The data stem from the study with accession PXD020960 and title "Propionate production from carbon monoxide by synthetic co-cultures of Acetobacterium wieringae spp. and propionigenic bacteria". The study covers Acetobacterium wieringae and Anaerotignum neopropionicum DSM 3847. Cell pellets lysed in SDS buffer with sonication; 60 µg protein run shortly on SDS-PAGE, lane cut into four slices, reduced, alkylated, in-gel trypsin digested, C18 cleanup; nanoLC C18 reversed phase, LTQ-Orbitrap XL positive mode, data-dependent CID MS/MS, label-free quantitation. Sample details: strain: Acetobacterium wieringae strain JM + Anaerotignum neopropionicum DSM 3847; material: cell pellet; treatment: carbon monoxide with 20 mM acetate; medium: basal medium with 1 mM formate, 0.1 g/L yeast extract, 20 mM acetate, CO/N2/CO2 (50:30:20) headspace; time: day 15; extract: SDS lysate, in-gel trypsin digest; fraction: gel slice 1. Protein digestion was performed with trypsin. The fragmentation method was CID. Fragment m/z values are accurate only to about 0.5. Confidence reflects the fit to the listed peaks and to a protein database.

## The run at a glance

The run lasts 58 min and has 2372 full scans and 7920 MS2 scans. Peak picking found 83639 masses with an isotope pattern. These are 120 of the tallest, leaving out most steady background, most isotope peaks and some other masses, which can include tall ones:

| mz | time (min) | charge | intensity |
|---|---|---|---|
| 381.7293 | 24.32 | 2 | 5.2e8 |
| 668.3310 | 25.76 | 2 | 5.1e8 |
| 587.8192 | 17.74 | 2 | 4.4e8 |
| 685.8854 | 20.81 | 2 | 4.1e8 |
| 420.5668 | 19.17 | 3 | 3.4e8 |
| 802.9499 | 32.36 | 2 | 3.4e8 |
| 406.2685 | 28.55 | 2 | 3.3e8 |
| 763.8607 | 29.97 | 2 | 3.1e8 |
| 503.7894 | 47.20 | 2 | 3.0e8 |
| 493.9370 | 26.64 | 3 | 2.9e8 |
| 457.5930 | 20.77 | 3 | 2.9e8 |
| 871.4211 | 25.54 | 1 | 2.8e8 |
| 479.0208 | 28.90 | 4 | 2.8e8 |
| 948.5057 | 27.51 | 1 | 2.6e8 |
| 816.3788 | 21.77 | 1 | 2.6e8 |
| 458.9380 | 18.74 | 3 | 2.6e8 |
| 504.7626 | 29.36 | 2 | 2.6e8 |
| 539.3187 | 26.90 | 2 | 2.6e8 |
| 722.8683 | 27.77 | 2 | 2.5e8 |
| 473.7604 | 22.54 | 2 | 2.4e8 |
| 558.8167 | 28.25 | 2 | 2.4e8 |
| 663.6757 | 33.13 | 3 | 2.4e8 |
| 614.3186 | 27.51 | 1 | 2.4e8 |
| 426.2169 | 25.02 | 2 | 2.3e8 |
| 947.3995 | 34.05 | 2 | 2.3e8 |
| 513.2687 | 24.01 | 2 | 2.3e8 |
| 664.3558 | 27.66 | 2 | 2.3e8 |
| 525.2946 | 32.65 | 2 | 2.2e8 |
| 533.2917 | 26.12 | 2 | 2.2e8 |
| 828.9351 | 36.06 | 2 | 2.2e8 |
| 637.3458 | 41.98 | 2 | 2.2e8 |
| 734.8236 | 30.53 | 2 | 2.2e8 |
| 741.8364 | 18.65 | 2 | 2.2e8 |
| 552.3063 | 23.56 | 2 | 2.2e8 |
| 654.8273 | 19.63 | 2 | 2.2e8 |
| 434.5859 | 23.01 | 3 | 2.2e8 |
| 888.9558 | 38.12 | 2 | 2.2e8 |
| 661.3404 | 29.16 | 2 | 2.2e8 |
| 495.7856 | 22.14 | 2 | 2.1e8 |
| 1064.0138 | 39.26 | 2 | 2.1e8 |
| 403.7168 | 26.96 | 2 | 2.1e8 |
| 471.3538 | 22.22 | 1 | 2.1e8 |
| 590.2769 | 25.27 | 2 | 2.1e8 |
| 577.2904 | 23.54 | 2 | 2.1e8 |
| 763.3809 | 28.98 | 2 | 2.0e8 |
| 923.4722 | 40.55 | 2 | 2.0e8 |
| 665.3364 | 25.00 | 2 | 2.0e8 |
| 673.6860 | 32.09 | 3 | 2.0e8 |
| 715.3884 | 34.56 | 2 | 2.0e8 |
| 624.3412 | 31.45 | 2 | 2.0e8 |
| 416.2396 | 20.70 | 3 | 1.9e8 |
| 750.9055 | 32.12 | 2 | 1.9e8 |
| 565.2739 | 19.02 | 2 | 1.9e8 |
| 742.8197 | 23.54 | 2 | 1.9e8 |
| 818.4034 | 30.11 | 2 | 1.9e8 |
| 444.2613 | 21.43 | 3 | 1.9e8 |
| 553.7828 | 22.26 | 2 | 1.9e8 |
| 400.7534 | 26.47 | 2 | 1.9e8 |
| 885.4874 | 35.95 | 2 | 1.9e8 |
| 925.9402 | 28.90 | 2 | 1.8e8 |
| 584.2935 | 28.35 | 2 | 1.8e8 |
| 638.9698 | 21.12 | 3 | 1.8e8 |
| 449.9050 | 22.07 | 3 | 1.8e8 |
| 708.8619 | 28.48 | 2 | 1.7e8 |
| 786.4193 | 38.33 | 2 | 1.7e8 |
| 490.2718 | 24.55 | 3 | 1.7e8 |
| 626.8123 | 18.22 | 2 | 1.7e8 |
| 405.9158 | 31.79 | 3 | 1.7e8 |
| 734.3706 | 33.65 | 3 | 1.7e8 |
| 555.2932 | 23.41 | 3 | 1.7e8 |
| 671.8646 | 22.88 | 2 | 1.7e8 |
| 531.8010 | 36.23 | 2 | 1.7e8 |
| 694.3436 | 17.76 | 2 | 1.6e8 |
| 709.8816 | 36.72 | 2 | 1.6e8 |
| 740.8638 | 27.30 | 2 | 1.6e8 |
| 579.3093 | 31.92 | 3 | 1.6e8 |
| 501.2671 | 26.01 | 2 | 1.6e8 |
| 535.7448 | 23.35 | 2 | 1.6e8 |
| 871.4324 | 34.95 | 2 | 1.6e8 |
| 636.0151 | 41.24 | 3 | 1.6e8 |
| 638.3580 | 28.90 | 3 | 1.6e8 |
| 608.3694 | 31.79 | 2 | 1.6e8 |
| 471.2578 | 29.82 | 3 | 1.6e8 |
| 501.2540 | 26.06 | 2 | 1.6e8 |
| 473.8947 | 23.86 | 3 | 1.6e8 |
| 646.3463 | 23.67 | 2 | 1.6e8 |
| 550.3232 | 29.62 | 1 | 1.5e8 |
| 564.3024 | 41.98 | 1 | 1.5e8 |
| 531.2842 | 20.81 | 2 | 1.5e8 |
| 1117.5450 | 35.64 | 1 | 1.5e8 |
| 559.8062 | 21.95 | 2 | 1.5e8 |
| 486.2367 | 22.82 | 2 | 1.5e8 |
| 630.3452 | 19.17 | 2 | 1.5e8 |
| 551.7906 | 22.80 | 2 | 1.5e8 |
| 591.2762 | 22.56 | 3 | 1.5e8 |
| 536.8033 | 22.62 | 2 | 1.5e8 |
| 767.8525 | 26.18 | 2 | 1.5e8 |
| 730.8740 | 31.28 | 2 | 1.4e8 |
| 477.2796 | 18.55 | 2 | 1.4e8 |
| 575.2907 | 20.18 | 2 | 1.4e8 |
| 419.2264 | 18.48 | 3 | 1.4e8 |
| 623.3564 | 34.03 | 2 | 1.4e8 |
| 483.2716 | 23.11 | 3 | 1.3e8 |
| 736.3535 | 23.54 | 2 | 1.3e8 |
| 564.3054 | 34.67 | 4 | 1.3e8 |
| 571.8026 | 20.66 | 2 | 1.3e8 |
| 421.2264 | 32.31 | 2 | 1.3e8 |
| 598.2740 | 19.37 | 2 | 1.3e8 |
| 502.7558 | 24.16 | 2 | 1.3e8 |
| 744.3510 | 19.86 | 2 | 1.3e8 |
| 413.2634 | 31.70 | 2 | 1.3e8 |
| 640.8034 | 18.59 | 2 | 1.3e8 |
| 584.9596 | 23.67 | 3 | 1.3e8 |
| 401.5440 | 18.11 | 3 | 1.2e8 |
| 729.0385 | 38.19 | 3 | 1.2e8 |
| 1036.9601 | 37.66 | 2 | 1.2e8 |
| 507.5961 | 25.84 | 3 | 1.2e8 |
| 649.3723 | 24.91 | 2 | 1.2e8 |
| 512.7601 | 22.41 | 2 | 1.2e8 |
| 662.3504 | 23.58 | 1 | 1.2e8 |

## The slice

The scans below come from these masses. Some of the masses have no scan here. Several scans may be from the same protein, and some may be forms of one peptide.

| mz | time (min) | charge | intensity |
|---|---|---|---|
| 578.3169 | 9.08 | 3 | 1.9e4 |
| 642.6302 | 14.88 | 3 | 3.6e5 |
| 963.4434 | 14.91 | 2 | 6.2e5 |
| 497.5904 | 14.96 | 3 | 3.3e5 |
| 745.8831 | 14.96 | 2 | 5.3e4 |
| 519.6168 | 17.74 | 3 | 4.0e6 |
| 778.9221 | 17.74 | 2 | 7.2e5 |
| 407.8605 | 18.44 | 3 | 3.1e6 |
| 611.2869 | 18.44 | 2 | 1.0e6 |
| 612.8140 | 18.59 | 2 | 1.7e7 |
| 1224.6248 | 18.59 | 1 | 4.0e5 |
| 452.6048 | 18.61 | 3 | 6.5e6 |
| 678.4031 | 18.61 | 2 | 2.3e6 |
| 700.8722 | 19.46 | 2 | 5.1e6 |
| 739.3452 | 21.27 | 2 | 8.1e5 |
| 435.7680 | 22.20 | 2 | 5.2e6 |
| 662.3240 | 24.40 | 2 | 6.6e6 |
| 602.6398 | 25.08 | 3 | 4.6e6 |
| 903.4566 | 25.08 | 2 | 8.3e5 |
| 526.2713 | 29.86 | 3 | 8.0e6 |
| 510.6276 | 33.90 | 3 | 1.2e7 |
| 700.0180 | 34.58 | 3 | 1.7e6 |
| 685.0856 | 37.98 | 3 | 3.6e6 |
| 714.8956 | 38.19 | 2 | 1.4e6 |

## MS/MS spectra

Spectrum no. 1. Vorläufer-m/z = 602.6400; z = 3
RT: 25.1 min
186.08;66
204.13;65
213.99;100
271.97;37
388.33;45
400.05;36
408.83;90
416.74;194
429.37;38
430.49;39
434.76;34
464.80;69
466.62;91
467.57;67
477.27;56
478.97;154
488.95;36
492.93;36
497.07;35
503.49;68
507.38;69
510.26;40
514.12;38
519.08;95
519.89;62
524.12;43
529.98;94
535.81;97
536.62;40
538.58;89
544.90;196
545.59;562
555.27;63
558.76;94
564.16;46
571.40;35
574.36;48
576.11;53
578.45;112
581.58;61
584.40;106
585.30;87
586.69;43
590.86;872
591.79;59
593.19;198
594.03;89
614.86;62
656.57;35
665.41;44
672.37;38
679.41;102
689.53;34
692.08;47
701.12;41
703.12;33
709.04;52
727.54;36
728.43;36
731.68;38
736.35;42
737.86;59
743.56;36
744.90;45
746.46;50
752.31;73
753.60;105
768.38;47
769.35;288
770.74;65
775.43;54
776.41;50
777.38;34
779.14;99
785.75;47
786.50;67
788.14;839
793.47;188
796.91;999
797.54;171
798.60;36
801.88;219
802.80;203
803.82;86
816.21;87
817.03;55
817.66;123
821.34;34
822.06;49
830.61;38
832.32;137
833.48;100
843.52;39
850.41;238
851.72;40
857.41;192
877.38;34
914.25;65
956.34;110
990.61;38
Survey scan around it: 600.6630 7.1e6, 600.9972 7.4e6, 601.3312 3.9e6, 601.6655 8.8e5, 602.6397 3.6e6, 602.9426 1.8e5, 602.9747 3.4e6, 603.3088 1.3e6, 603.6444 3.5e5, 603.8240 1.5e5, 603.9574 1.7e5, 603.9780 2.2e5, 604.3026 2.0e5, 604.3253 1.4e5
Best match: NVTDKLDAVGNTTAAMGK
Reliability: very strong, 99%
Not ruled out: none
Protein: Putative K(+)-stimulated pyrophosphate-energized sodium pump (hppA1, A0A136WHB2, Anaerotignum neopropionicum)
Marked peaks:
- y16²⁺, 796.91
- y16-H2O²⁺, 788.14
- b7-NH3, 769.35
- y9, 850.41
- b16²⁺, 801.88
- b8, 857.41
- y8, 793.47
- b9²⁺, 478.97
- y6, 578.45
- b9, 956.34
- y7, 679.41
- b2, 213.99
- b7, 786.50
- y2, 204.13
- y5, 477.27

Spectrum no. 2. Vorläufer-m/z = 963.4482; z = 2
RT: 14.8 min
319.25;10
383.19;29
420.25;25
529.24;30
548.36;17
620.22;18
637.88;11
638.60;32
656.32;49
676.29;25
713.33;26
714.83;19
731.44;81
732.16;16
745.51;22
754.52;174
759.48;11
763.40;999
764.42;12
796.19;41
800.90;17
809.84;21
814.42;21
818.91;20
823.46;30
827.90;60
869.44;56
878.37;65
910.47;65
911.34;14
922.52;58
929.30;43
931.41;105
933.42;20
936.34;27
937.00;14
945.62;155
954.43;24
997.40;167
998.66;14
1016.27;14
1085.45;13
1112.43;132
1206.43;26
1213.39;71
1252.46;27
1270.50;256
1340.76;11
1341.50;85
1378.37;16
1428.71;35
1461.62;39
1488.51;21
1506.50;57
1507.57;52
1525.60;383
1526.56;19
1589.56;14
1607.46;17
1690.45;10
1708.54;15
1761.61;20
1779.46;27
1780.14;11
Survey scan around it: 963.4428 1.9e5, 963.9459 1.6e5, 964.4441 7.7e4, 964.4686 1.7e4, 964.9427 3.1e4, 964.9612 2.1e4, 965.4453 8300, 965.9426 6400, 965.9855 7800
Best match: GLTEPSAGTDSSM[Oxidation]QQTTAK
Reliability: very strong, 99%
Not ruled out: none
Protein: Acyl-CoA dehydrogenase (acdA_2, A0A136WB49, Anaerotignum neopropionicum)
Marked peaks:
- y15²⁺, 763.40
- y15, 1525.60
- y12, 1270.50
- y15-H2O²⁺, 754.52
- y9, 997.40
- y10, 1112.43
- y13, 1341.50
- y11, 1213.39
- y17²⁺, 878.37
- y8, 910.47
- y16²⁺, 827.90
- b15, 1506.50
- y17-H2O²⁺, 869.44
- b7, 656.32
- b10, 929.30
- b9-H2O, 796.19
- y14, 1428.71
- y7, 823.46
- b4-H2O, 383.19
- y12-H2O, 1252.46
- b8, 713.33
- y6, 676.29
- y4, 420.25
- prec-H2O²⁺, 954.43
- b9, 814.42
- b15-H2O, 1488.51
- y15 M+1, 1526.56

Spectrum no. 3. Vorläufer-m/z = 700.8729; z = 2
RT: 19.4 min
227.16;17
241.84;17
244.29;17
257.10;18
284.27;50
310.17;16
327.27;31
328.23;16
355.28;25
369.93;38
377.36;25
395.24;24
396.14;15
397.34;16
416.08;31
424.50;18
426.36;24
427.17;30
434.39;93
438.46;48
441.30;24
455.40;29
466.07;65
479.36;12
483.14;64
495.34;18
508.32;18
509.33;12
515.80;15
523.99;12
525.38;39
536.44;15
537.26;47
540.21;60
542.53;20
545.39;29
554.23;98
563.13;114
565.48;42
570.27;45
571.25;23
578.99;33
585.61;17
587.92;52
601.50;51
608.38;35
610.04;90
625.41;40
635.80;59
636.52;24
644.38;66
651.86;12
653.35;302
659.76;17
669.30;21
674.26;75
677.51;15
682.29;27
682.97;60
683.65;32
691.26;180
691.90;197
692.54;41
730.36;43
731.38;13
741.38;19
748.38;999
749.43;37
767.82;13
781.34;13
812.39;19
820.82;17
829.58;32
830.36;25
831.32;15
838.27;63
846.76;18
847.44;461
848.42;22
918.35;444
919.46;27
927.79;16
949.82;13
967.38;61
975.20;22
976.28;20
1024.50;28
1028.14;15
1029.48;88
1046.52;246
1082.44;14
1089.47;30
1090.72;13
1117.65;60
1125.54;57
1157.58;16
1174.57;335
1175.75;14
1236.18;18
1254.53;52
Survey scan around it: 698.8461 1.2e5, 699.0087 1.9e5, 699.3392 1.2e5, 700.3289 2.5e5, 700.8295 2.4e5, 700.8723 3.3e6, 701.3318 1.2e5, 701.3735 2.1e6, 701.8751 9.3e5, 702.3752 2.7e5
Best match: ILGAQAVGQEGTEK
Reliability: very strong, 99%
Not ruled out: none
Protein: CoA-disulfide reductase (FXB42_04045, A0A5D0WTV7, Acetobacterium wieringae)
Marked peaks:
- y7, 748.38
- y8, 847.44
- y9, 918.35
- y12, 1174.57
- b7, 653.35
- y10, 1046.52
- prec-H2O²⁺, 691.90
- y6, 691.26
- y5, 563.13
- b6, 554.23
- y4, 434.39
- y10-NH3, 1029.48
- y6-NH3, 674.26
- y13²⁺, 644.38
- b5, 483.14
- b10, 967.38
- y11, 1117.65
- b12, 1125.54
- y12²⁺, 587.92
- b13, 1254.53
- b3, 284.27
- b6-NH3, 537.26
- y7-H2O, 730.36
- y7 M+1, 749.43
- y4-H2O, 416.08
- a4, 327.27
- a5, 455.40
- b11, 1024.50
- y9 M+1, 919.46
- b4, 355.28
- y8 M+1, 848.42
- y12 M+1, 1175.75
- y7-H2O M+1, 731.38

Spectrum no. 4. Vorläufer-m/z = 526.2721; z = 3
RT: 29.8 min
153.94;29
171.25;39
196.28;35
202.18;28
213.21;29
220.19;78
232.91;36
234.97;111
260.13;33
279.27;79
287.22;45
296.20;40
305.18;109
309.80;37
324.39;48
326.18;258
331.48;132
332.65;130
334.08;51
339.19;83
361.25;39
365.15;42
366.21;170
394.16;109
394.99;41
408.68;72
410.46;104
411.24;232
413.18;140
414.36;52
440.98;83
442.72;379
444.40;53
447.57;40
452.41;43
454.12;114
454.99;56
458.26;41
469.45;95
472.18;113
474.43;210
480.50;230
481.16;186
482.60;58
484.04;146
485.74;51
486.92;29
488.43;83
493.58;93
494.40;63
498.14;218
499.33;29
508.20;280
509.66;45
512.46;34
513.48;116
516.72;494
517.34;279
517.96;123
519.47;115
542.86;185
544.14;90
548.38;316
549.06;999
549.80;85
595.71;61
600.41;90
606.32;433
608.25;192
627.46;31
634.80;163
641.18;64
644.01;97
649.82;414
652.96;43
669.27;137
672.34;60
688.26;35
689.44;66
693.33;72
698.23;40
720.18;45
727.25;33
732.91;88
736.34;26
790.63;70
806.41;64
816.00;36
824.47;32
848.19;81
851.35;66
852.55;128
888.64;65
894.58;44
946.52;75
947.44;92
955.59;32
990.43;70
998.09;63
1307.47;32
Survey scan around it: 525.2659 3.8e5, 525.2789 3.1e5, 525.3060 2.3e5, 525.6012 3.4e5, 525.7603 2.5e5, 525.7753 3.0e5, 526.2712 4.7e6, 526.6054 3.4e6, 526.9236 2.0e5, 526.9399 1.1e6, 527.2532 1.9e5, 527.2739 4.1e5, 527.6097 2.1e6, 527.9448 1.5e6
Best match: unknown

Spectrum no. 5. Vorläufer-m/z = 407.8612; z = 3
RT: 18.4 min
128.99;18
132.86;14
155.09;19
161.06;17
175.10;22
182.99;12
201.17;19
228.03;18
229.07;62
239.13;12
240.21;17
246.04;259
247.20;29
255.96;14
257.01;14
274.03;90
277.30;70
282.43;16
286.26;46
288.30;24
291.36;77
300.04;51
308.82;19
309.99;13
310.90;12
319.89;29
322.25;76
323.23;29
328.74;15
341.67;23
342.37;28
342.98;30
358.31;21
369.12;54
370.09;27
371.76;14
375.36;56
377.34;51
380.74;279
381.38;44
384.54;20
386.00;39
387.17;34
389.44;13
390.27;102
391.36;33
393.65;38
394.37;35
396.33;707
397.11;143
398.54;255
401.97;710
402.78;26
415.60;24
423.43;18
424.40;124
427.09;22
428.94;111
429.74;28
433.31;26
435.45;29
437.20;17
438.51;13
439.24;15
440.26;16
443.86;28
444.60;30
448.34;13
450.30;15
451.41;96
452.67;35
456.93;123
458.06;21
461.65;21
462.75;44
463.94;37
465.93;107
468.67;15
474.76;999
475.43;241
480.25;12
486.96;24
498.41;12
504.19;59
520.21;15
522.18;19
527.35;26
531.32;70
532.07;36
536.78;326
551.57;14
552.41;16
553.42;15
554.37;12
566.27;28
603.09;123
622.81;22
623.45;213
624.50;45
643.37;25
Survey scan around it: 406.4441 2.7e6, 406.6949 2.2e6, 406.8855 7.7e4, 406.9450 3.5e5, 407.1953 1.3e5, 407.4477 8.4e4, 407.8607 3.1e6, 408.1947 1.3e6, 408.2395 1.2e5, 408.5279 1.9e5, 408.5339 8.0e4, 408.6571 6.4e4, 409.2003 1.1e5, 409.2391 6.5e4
Best match: C[Carbamidomethyl]LTSHGDYLR
Reliability: very strong, 99%
Not ruled out: none
Protein: Carboxymuconolactone decarboxylase family protein (CLNEO_23990, A0A136WCK6, Anaerotignum neopropionicum)
Marked peaks:
- y8²⁺, 474.76
- prec-H2O³⁺, 401.97
- y6²⁺, 380.74
- y5, 623.45
- y7²⁺, 424.40
- y8-H2O²⁺, 465.93
- y3, 451.41
- b2, 274.03
- b3, 375.36
- y5 M+1, 624.50
- y2, 288.30

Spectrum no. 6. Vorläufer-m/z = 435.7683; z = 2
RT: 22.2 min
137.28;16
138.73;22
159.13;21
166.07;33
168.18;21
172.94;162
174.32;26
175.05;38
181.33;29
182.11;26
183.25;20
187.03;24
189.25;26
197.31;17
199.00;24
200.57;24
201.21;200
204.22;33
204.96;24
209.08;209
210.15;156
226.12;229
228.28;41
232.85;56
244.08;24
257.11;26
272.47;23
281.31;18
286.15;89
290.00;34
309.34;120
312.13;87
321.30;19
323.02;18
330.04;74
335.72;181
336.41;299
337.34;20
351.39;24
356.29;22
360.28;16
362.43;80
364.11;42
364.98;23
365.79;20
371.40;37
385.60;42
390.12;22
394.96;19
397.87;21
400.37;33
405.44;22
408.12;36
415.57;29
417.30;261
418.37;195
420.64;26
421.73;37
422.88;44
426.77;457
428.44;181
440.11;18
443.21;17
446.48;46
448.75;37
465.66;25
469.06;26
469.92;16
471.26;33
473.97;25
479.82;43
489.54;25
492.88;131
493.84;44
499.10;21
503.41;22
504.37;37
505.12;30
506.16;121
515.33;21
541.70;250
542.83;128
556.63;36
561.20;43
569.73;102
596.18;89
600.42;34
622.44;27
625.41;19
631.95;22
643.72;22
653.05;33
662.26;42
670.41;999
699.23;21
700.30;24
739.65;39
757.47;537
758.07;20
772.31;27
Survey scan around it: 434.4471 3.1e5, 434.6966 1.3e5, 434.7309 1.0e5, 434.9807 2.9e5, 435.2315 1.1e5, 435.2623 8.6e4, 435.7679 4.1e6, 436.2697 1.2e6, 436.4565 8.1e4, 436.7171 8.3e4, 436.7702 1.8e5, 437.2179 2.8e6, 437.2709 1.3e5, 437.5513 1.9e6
Best match: ISEIPIAK
Reliability: moderate, 65%
Not ruled out: none
Protein: CoA-disulfide reductase (FXB42_04045, A0A5D0WTV7, Acetobacterium wieringae), if the peptide is right
Marked peaks:
- y6, 670.41
- y7, 757.47
- prec-H2O²⁺, 426.77
- b2, 201.21
- y6²⁺, 335.72
- y4, 428.44
- b3-H2O, 312.13

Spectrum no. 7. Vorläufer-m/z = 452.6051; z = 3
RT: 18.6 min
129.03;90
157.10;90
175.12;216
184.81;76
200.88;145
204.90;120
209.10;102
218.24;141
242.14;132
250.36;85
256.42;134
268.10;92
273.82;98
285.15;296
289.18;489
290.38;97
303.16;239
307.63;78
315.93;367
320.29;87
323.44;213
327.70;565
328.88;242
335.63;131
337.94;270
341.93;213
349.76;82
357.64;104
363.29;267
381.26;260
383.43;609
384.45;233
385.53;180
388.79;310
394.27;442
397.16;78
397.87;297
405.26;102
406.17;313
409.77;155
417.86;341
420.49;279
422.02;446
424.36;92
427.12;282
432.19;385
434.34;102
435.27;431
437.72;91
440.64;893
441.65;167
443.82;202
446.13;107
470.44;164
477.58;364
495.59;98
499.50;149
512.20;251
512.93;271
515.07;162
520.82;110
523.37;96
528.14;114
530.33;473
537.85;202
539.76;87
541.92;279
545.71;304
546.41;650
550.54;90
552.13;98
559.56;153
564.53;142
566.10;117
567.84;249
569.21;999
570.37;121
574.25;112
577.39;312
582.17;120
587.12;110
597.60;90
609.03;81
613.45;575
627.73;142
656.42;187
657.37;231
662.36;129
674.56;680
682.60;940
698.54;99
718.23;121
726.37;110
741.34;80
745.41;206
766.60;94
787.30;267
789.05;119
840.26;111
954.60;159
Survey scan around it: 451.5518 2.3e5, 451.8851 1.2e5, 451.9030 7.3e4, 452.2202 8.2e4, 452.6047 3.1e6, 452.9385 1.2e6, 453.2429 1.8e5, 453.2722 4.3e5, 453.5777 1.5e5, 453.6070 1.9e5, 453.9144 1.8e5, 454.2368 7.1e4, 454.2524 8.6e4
Best match: KIGNVGIQGTAVAK
Reliability: very strong, 98%
Not ruled out: none
Protein: CoA-disulfide reductase (FXB42_04045, A0A5D0WTV7, Acetobacterium wieringae)
Marked peaks:
- b7, 682.60
- y7, 674.56
- y6, 546.41
- y8²⁺, 394.27
- b8²⁺, 406.17
- y7²⁺, 337.94
- b7²⁺, 341.93
- y2, 218.24
- b9²⁺, 434.34

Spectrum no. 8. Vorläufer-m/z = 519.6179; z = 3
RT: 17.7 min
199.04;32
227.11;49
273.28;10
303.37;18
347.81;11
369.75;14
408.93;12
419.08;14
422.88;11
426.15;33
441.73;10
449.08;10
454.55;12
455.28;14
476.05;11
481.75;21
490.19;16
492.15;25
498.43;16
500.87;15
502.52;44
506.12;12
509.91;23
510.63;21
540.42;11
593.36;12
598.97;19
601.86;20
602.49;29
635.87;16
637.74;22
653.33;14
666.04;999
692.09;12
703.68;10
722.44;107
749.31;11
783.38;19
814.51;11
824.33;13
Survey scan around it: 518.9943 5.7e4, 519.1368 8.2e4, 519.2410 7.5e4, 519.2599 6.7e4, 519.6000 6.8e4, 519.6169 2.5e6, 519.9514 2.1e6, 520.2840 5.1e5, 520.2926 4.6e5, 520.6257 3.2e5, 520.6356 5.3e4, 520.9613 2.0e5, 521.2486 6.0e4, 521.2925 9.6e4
Best match: ILGAQAVGQEGTEKR
Reliability: very strong, 99%
Not ruled out: none
Protein: CoA-disulfide reductase (FXB42_04045, A0A5D0WTV7, Acetobacterium wieringae)
Marked peaks:
- y13²⁺, 666.04
- y14²⁺, 722.44
- b2, 227.11
- y9²⁺, 502.52
- a2, 199.04
- y12²⁺, 637.74

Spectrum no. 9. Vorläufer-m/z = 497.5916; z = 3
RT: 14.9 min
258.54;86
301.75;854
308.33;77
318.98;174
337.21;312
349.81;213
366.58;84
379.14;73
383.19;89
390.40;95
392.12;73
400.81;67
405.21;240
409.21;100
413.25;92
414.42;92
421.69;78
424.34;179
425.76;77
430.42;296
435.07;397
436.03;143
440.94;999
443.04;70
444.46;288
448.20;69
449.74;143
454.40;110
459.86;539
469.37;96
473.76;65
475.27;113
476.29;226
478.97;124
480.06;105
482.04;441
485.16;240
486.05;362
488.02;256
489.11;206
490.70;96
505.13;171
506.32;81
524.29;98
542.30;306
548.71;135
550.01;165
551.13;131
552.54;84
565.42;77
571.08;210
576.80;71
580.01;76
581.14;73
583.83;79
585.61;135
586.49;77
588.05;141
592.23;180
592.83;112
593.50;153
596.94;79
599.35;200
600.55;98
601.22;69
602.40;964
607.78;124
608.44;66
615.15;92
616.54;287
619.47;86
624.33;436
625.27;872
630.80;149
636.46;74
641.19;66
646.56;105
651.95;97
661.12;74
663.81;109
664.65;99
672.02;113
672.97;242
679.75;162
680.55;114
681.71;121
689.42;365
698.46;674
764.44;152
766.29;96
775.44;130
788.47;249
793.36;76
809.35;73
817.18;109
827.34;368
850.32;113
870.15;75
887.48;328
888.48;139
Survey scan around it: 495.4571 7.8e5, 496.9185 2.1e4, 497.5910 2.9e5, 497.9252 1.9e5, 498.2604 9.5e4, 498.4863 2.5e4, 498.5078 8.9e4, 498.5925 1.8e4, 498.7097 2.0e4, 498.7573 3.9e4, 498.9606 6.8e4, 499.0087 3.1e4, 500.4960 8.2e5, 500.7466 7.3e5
Best match: LGHSVVAEGVEHEK
Reliability: very strong, 99%
Not ruled out: none
Protein: Stage 0 sporulation protein A homolog (cph2_4, A0A136WB84, Anaerotignum neopropionicum)
Marked peaks:
- y12³⁺ or y8-H2O²⁺, 440.94
- y6, 698.46
- y7, 827.34
- y13²⁺, 689.42
- y4, 542.30
- b13²⁺, 672.97
- b5-H2O, 476.29
- b6, 593.50
- y8²⁺, 449.74
- b10²⁺, 475.27
- y3, 413.25
- b3, 308.33
- b9²⁺, 425.76
- b8, 793.36
- y12²⁺, 661.12
- b12²⁺, 608.44

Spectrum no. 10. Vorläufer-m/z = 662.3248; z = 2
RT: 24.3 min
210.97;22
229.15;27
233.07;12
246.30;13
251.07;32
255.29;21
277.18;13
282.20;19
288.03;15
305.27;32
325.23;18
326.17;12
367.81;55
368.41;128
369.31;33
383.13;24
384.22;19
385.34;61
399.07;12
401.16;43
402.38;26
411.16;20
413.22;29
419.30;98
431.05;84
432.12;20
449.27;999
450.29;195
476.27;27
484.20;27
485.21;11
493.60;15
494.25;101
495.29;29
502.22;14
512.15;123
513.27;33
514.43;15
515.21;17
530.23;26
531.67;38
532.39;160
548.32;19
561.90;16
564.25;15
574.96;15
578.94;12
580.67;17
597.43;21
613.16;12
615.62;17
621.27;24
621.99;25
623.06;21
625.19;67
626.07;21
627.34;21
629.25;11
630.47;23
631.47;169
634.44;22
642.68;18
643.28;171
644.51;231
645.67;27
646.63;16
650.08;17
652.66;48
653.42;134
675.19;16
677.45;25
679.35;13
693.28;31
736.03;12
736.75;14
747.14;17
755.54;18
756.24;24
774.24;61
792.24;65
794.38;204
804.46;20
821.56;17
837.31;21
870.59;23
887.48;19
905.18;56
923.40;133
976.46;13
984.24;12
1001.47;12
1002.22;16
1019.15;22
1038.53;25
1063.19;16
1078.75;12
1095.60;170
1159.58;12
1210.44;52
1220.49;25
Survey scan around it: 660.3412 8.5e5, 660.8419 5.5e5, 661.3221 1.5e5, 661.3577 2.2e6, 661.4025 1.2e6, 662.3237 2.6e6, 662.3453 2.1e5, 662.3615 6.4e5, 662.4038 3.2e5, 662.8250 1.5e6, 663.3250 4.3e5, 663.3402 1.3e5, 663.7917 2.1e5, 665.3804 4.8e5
Best match: LDGDEYVLNGTK
Reliability: very strong, 99%
Not ruled out: none
Protein: Acyl-CoA dehydrogenase (acdA_2, A0A136WB49, Anaerotignum neopropionicum)
Marked peaks:
- y7, 794.38
- y10, 1095.60
- y6, 631.47
- y5, 532.39
- prec-H2O²⁺, 653.42
- y8, 923.40
- b5-H2O, 512.15
- y4, 419.30
- b7, 792.24
- b7-H2O, 774.24
- y11, 1210.44
- b5-H2O M+1, 513.27
- y3, 305.27
- b6, 693.28
- b2, 229.15
- b5, 530.23
- y9, 1038.53
- b4-H2O, 383.13
- b2-H2O, 210.97

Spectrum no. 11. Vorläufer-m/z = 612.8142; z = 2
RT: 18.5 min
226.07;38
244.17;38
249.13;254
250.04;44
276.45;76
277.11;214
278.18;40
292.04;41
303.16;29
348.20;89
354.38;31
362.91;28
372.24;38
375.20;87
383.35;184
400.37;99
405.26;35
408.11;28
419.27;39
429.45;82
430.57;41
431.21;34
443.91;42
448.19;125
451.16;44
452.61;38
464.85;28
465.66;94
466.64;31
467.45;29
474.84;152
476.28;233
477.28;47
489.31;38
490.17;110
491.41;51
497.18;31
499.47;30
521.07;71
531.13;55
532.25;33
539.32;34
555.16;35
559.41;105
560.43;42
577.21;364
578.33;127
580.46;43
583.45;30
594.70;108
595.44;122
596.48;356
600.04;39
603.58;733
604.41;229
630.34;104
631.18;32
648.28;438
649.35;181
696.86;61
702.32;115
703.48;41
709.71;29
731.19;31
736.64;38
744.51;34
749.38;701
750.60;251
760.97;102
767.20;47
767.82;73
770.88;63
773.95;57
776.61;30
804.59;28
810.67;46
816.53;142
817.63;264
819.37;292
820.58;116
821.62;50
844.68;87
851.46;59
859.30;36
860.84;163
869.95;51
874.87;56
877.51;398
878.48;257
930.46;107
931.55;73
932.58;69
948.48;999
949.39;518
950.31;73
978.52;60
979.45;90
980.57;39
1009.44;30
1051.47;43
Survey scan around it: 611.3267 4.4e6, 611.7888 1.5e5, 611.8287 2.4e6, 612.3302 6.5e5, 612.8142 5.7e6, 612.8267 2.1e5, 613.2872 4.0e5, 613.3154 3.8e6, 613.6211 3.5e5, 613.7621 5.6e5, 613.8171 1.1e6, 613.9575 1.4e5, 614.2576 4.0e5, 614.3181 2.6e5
Best match: YLAGATASDVTR
Reliability: very strong, 99%
Not ruled out: none
Protein: Acyl-CoA dehydrogenase (acdA_2, A0A136WB49, Anaerotignum neopropionicum)
Marked peaks:
- y10, 948.48
- prec-H2O²⁺, 603.58
- y7, 749.38
- y6, 648.28
- y9, 877.51
- y5 or b6, 577.21
- y9 M+1, 878.48
- a2, 249.13
- b5, 476.28
- b2, 277.11
- y6 M+1, 649.35
- y10²⁺, 474.84
- a5, 448.19
- y4, 490.17
- y10-H2O, 930.46
- b7-H2O or y6-H2O, 630.34
- b3, 348.20
- y3, 375.20
- y10-H2O M+1, 931.55
- b5 M+1, 477.28
- b4, 405.26

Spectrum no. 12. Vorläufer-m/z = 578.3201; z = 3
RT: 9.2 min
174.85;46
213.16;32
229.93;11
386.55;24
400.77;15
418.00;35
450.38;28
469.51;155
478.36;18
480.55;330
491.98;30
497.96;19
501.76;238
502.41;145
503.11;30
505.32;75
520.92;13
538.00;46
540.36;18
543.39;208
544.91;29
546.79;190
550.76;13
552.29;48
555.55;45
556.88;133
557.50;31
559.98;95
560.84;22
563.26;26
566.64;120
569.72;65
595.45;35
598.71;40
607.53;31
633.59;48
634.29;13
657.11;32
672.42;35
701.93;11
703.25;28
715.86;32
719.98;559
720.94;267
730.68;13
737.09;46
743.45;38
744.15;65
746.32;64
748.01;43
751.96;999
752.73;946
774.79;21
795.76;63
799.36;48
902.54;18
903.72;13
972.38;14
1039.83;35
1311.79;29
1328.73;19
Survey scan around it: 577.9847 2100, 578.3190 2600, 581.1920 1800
Best match: unassigned

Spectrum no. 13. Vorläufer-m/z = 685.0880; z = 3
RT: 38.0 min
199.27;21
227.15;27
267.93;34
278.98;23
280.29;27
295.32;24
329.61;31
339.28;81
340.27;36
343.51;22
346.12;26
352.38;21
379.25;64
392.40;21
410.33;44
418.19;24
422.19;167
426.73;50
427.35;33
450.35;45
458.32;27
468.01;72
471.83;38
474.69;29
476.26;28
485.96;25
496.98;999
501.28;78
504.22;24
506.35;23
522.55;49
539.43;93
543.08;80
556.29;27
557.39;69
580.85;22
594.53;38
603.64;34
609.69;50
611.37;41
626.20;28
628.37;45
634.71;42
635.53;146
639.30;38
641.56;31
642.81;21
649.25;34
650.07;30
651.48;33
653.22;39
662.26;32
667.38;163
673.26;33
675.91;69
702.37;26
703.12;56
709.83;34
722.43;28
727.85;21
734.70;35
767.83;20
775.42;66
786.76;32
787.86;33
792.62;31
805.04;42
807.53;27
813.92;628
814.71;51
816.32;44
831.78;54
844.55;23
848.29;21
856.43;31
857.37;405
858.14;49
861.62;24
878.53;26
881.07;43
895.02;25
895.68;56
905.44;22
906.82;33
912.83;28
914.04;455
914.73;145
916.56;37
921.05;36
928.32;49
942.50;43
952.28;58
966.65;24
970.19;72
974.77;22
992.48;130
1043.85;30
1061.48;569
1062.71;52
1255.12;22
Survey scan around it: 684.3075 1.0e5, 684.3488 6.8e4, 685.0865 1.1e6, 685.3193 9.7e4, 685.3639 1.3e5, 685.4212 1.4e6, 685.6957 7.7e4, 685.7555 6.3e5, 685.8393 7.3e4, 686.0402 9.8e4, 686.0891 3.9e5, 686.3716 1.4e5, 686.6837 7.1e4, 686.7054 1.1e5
Best match: LILSPGAKPIAPPIPGLAEAK
Reliability: strong, 90%
Not ruled out: none
Protein: CoA-disulfide reductase (FXB42_04045, A0A5D0WTV7, Acetobacterium wieringae)
Marked peaks:
- y10²⁺, 496.98
- y17²⁺, 813.92
- b11, 1061.48
- y19²⁺, 914.04
- y18²⁺, 857.37
- y7-H2O, 667.38
- y10, 992.48
- b4, 427.35
- b2, 227.15
- y4, 418.19

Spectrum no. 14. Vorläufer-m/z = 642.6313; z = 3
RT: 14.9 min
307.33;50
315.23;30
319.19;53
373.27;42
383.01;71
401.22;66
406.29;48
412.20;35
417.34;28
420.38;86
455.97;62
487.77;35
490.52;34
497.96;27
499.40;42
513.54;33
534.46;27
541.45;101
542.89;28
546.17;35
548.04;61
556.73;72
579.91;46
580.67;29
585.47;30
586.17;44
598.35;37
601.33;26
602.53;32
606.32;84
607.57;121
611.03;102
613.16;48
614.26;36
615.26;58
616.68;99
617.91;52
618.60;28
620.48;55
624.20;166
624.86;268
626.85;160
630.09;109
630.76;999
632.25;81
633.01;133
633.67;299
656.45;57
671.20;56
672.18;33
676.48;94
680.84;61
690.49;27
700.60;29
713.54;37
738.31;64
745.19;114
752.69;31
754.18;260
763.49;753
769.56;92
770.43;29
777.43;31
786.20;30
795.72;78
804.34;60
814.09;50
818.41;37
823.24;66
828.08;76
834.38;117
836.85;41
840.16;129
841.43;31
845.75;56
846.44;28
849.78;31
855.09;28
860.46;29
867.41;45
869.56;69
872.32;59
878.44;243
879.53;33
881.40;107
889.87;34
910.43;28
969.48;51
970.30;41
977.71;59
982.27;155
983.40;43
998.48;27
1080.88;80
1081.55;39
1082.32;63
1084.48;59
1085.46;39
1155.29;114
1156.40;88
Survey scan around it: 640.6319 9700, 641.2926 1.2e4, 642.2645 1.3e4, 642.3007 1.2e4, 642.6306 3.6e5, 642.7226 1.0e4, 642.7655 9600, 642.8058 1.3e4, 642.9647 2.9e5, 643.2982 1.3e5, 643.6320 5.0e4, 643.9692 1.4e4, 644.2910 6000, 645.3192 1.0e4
Same neutral mass as scan 2, in a different charge state and at about the same time. Recurring here: scan 2's b7, y4, y6, y8, y15²⁺ and y17²⁺.
Best match: GLTEPSAGTDSSM[Oxidation]QQTTAK
Reliability: very strong, 99%
Not ruled out: none
Protein: Acyl-CoA dehydrogenase (acdA_2, A0A136WB49, Anaerotignum neopropionicum)
Marked peaks:
- y15²⁺, 763.49
- y17²⁺, 878.44
- y12-H2O²⁺, 626.85
- y11²⁺, 607.57
- b18-H2O²⁺, 881.40
- b13-H2O²⁺, 616.68
- y6, 676.48
- y4, 420.38
- b4, 401.22
- b7, 656.45
- y3, 319.19
- y8, 910.43

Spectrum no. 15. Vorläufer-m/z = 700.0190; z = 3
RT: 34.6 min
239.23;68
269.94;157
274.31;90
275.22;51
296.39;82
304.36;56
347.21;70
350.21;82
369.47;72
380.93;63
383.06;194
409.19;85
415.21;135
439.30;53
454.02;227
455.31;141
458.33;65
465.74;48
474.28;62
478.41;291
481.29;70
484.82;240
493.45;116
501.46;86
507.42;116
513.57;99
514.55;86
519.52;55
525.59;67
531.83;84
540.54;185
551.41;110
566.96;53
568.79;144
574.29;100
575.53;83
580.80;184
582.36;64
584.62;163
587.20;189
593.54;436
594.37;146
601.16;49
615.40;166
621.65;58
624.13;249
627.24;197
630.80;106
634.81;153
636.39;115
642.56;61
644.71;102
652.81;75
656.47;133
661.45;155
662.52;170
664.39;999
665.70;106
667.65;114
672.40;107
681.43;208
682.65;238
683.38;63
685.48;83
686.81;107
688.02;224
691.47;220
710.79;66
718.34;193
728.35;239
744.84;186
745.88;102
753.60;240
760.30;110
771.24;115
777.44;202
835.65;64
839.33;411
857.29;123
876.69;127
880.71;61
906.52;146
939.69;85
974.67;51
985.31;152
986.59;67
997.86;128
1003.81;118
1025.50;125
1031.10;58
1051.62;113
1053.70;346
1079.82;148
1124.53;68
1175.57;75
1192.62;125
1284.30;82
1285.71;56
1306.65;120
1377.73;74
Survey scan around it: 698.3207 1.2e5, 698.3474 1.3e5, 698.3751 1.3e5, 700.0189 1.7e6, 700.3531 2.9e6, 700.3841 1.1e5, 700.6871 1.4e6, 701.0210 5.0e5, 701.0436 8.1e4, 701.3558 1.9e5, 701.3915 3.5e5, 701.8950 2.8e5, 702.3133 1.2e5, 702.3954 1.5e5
Best match: KIGQFQNTQFELADMATR
Reliability: very strong, 99%
Not ruled out: none
Protein: Acyl-CoA dehydrogenase (acdA_2, A0A136WB49, Anaerotignum neopropionicum)
Marked peaks:
- y6, 664.39
- y5, 593.54
- y9, 1053.70
- y4, 478.41
- b13²⁺, 753.60
- y8²⁺, 454.02
- y7, 777.44
- b12²⁺, 718.34
- b11²⁺, 661.45
- y5 M+1, 594.37
- y8, 906.52
- b15²⁺, 876.69
- b10, 1192.62
- b5, 574.29
- b6-NH3, 685.48
- y3, 347.21

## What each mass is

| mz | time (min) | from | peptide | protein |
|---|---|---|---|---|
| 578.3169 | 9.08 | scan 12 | not assigned | - |
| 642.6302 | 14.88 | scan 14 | GLTEPSAGTDSSM[Oxidation]QQTTAK | Acyl-CoA dehydrogenase (A0A136WB49) |
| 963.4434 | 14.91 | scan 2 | GLTEPSAGTDSSM[Oxidation]QQTTAK | Acyl-CoA dehydrogenase (A0A136WB49) |
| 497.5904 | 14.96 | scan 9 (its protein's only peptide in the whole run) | LGHSVVAEGVEHEK | Stage 0 sporulation protein A homolog (A0A136WB84) (rests on one peptide) |
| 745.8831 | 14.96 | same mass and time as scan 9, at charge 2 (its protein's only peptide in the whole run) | LGHSVVAEGVEHEK | Stage 0 sporulation protein A homolog (A0A136WB84) (rests on one peptide) |
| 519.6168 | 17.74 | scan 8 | ILGAQAVGQEGTEKR | CoA-disulfide reductase (A0A5D0WTV7) |
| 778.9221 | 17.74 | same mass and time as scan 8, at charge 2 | ILGAQAVGQEGTEKR | CoA-disulfide reductase (A0A5D0WTV7) |
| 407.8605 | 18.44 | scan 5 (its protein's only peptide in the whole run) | C[Carbamidomethyl]LTSHGDYLR | Carboxymuconolactone decarboxylase family protein (A0A136WCK6) (rests on one peptide) |
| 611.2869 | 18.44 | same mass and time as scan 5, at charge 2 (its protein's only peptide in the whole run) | C[Carbamidomethyl]LTSHGDYLR | Carboxymuconolactone decarboxylase family protein (A0A136WCK6) (rests on one peptide) |
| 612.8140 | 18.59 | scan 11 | YLAGATASDVTR | Acyl-CoA dehydrogenase (A0A136WB49) |
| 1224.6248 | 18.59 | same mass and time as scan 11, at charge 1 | YLAGATASDVTR | Acyl-CoA dehydrogenase (A0A136WB49) |
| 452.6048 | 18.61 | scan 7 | KIGNVGIQGTAVAK | CoA-disulfide reductase (A0A5D0WTV7) |
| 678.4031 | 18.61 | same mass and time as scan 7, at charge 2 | KIGNVGIQGTAVAK | CoA-disulfide reductase (A0A5D0WTV7) |
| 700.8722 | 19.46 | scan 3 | ILGAQAVGQEGTEK | CoA-disulfide reductase (A0A5D0WTV7) |
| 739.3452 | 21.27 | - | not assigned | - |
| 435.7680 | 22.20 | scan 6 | ISEIPIAK (uncertain) | CoA-disulfide reductase (A0A5D0WTV7), if the peptide is right |
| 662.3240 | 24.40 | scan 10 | LDGDEYVLNGTK | Acyl-CoA dehydrogenase (A0A136WB49) |
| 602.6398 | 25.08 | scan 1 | NVTDKLDAVGNTTAAMGK | hppA1 |
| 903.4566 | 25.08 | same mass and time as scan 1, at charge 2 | NVTDKLDAVGNTTAAMGK | hppA1 |
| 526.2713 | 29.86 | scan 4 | not assigned | - |
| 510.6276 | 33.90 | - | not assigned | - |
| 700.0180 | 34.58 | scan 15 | KIGQFQNTQFELADMATR | Acyl-CoA dehydrogenase (A0A136WB49) |
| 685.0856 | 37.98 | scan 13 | LILSPGAKPIAPPIPGLAEAK | CoA-disulfide reductase (A0A5D0WTV7) |
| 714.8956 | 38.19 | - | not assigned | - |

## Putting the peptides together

- Scans 2, 10, 11, 14 and 15: 4 peptides of Acyl-CoA dehydrogenase (acdA_2, A0A136WB49, Anaerotignum neopropionicum). These scans cover residues 124-154, 274-291 and 321-332 of its 380 residues.
- Scans 3, 7, 8 and 13: 4 peptides of CoA-disulfide reductase (FXB42_04045, A0A5D0WTV7, Acetobacterium wieringae). These scans cover residues 109-129, 326-339 and 395-409 of its 569 residues. Scan 6 may belong here too.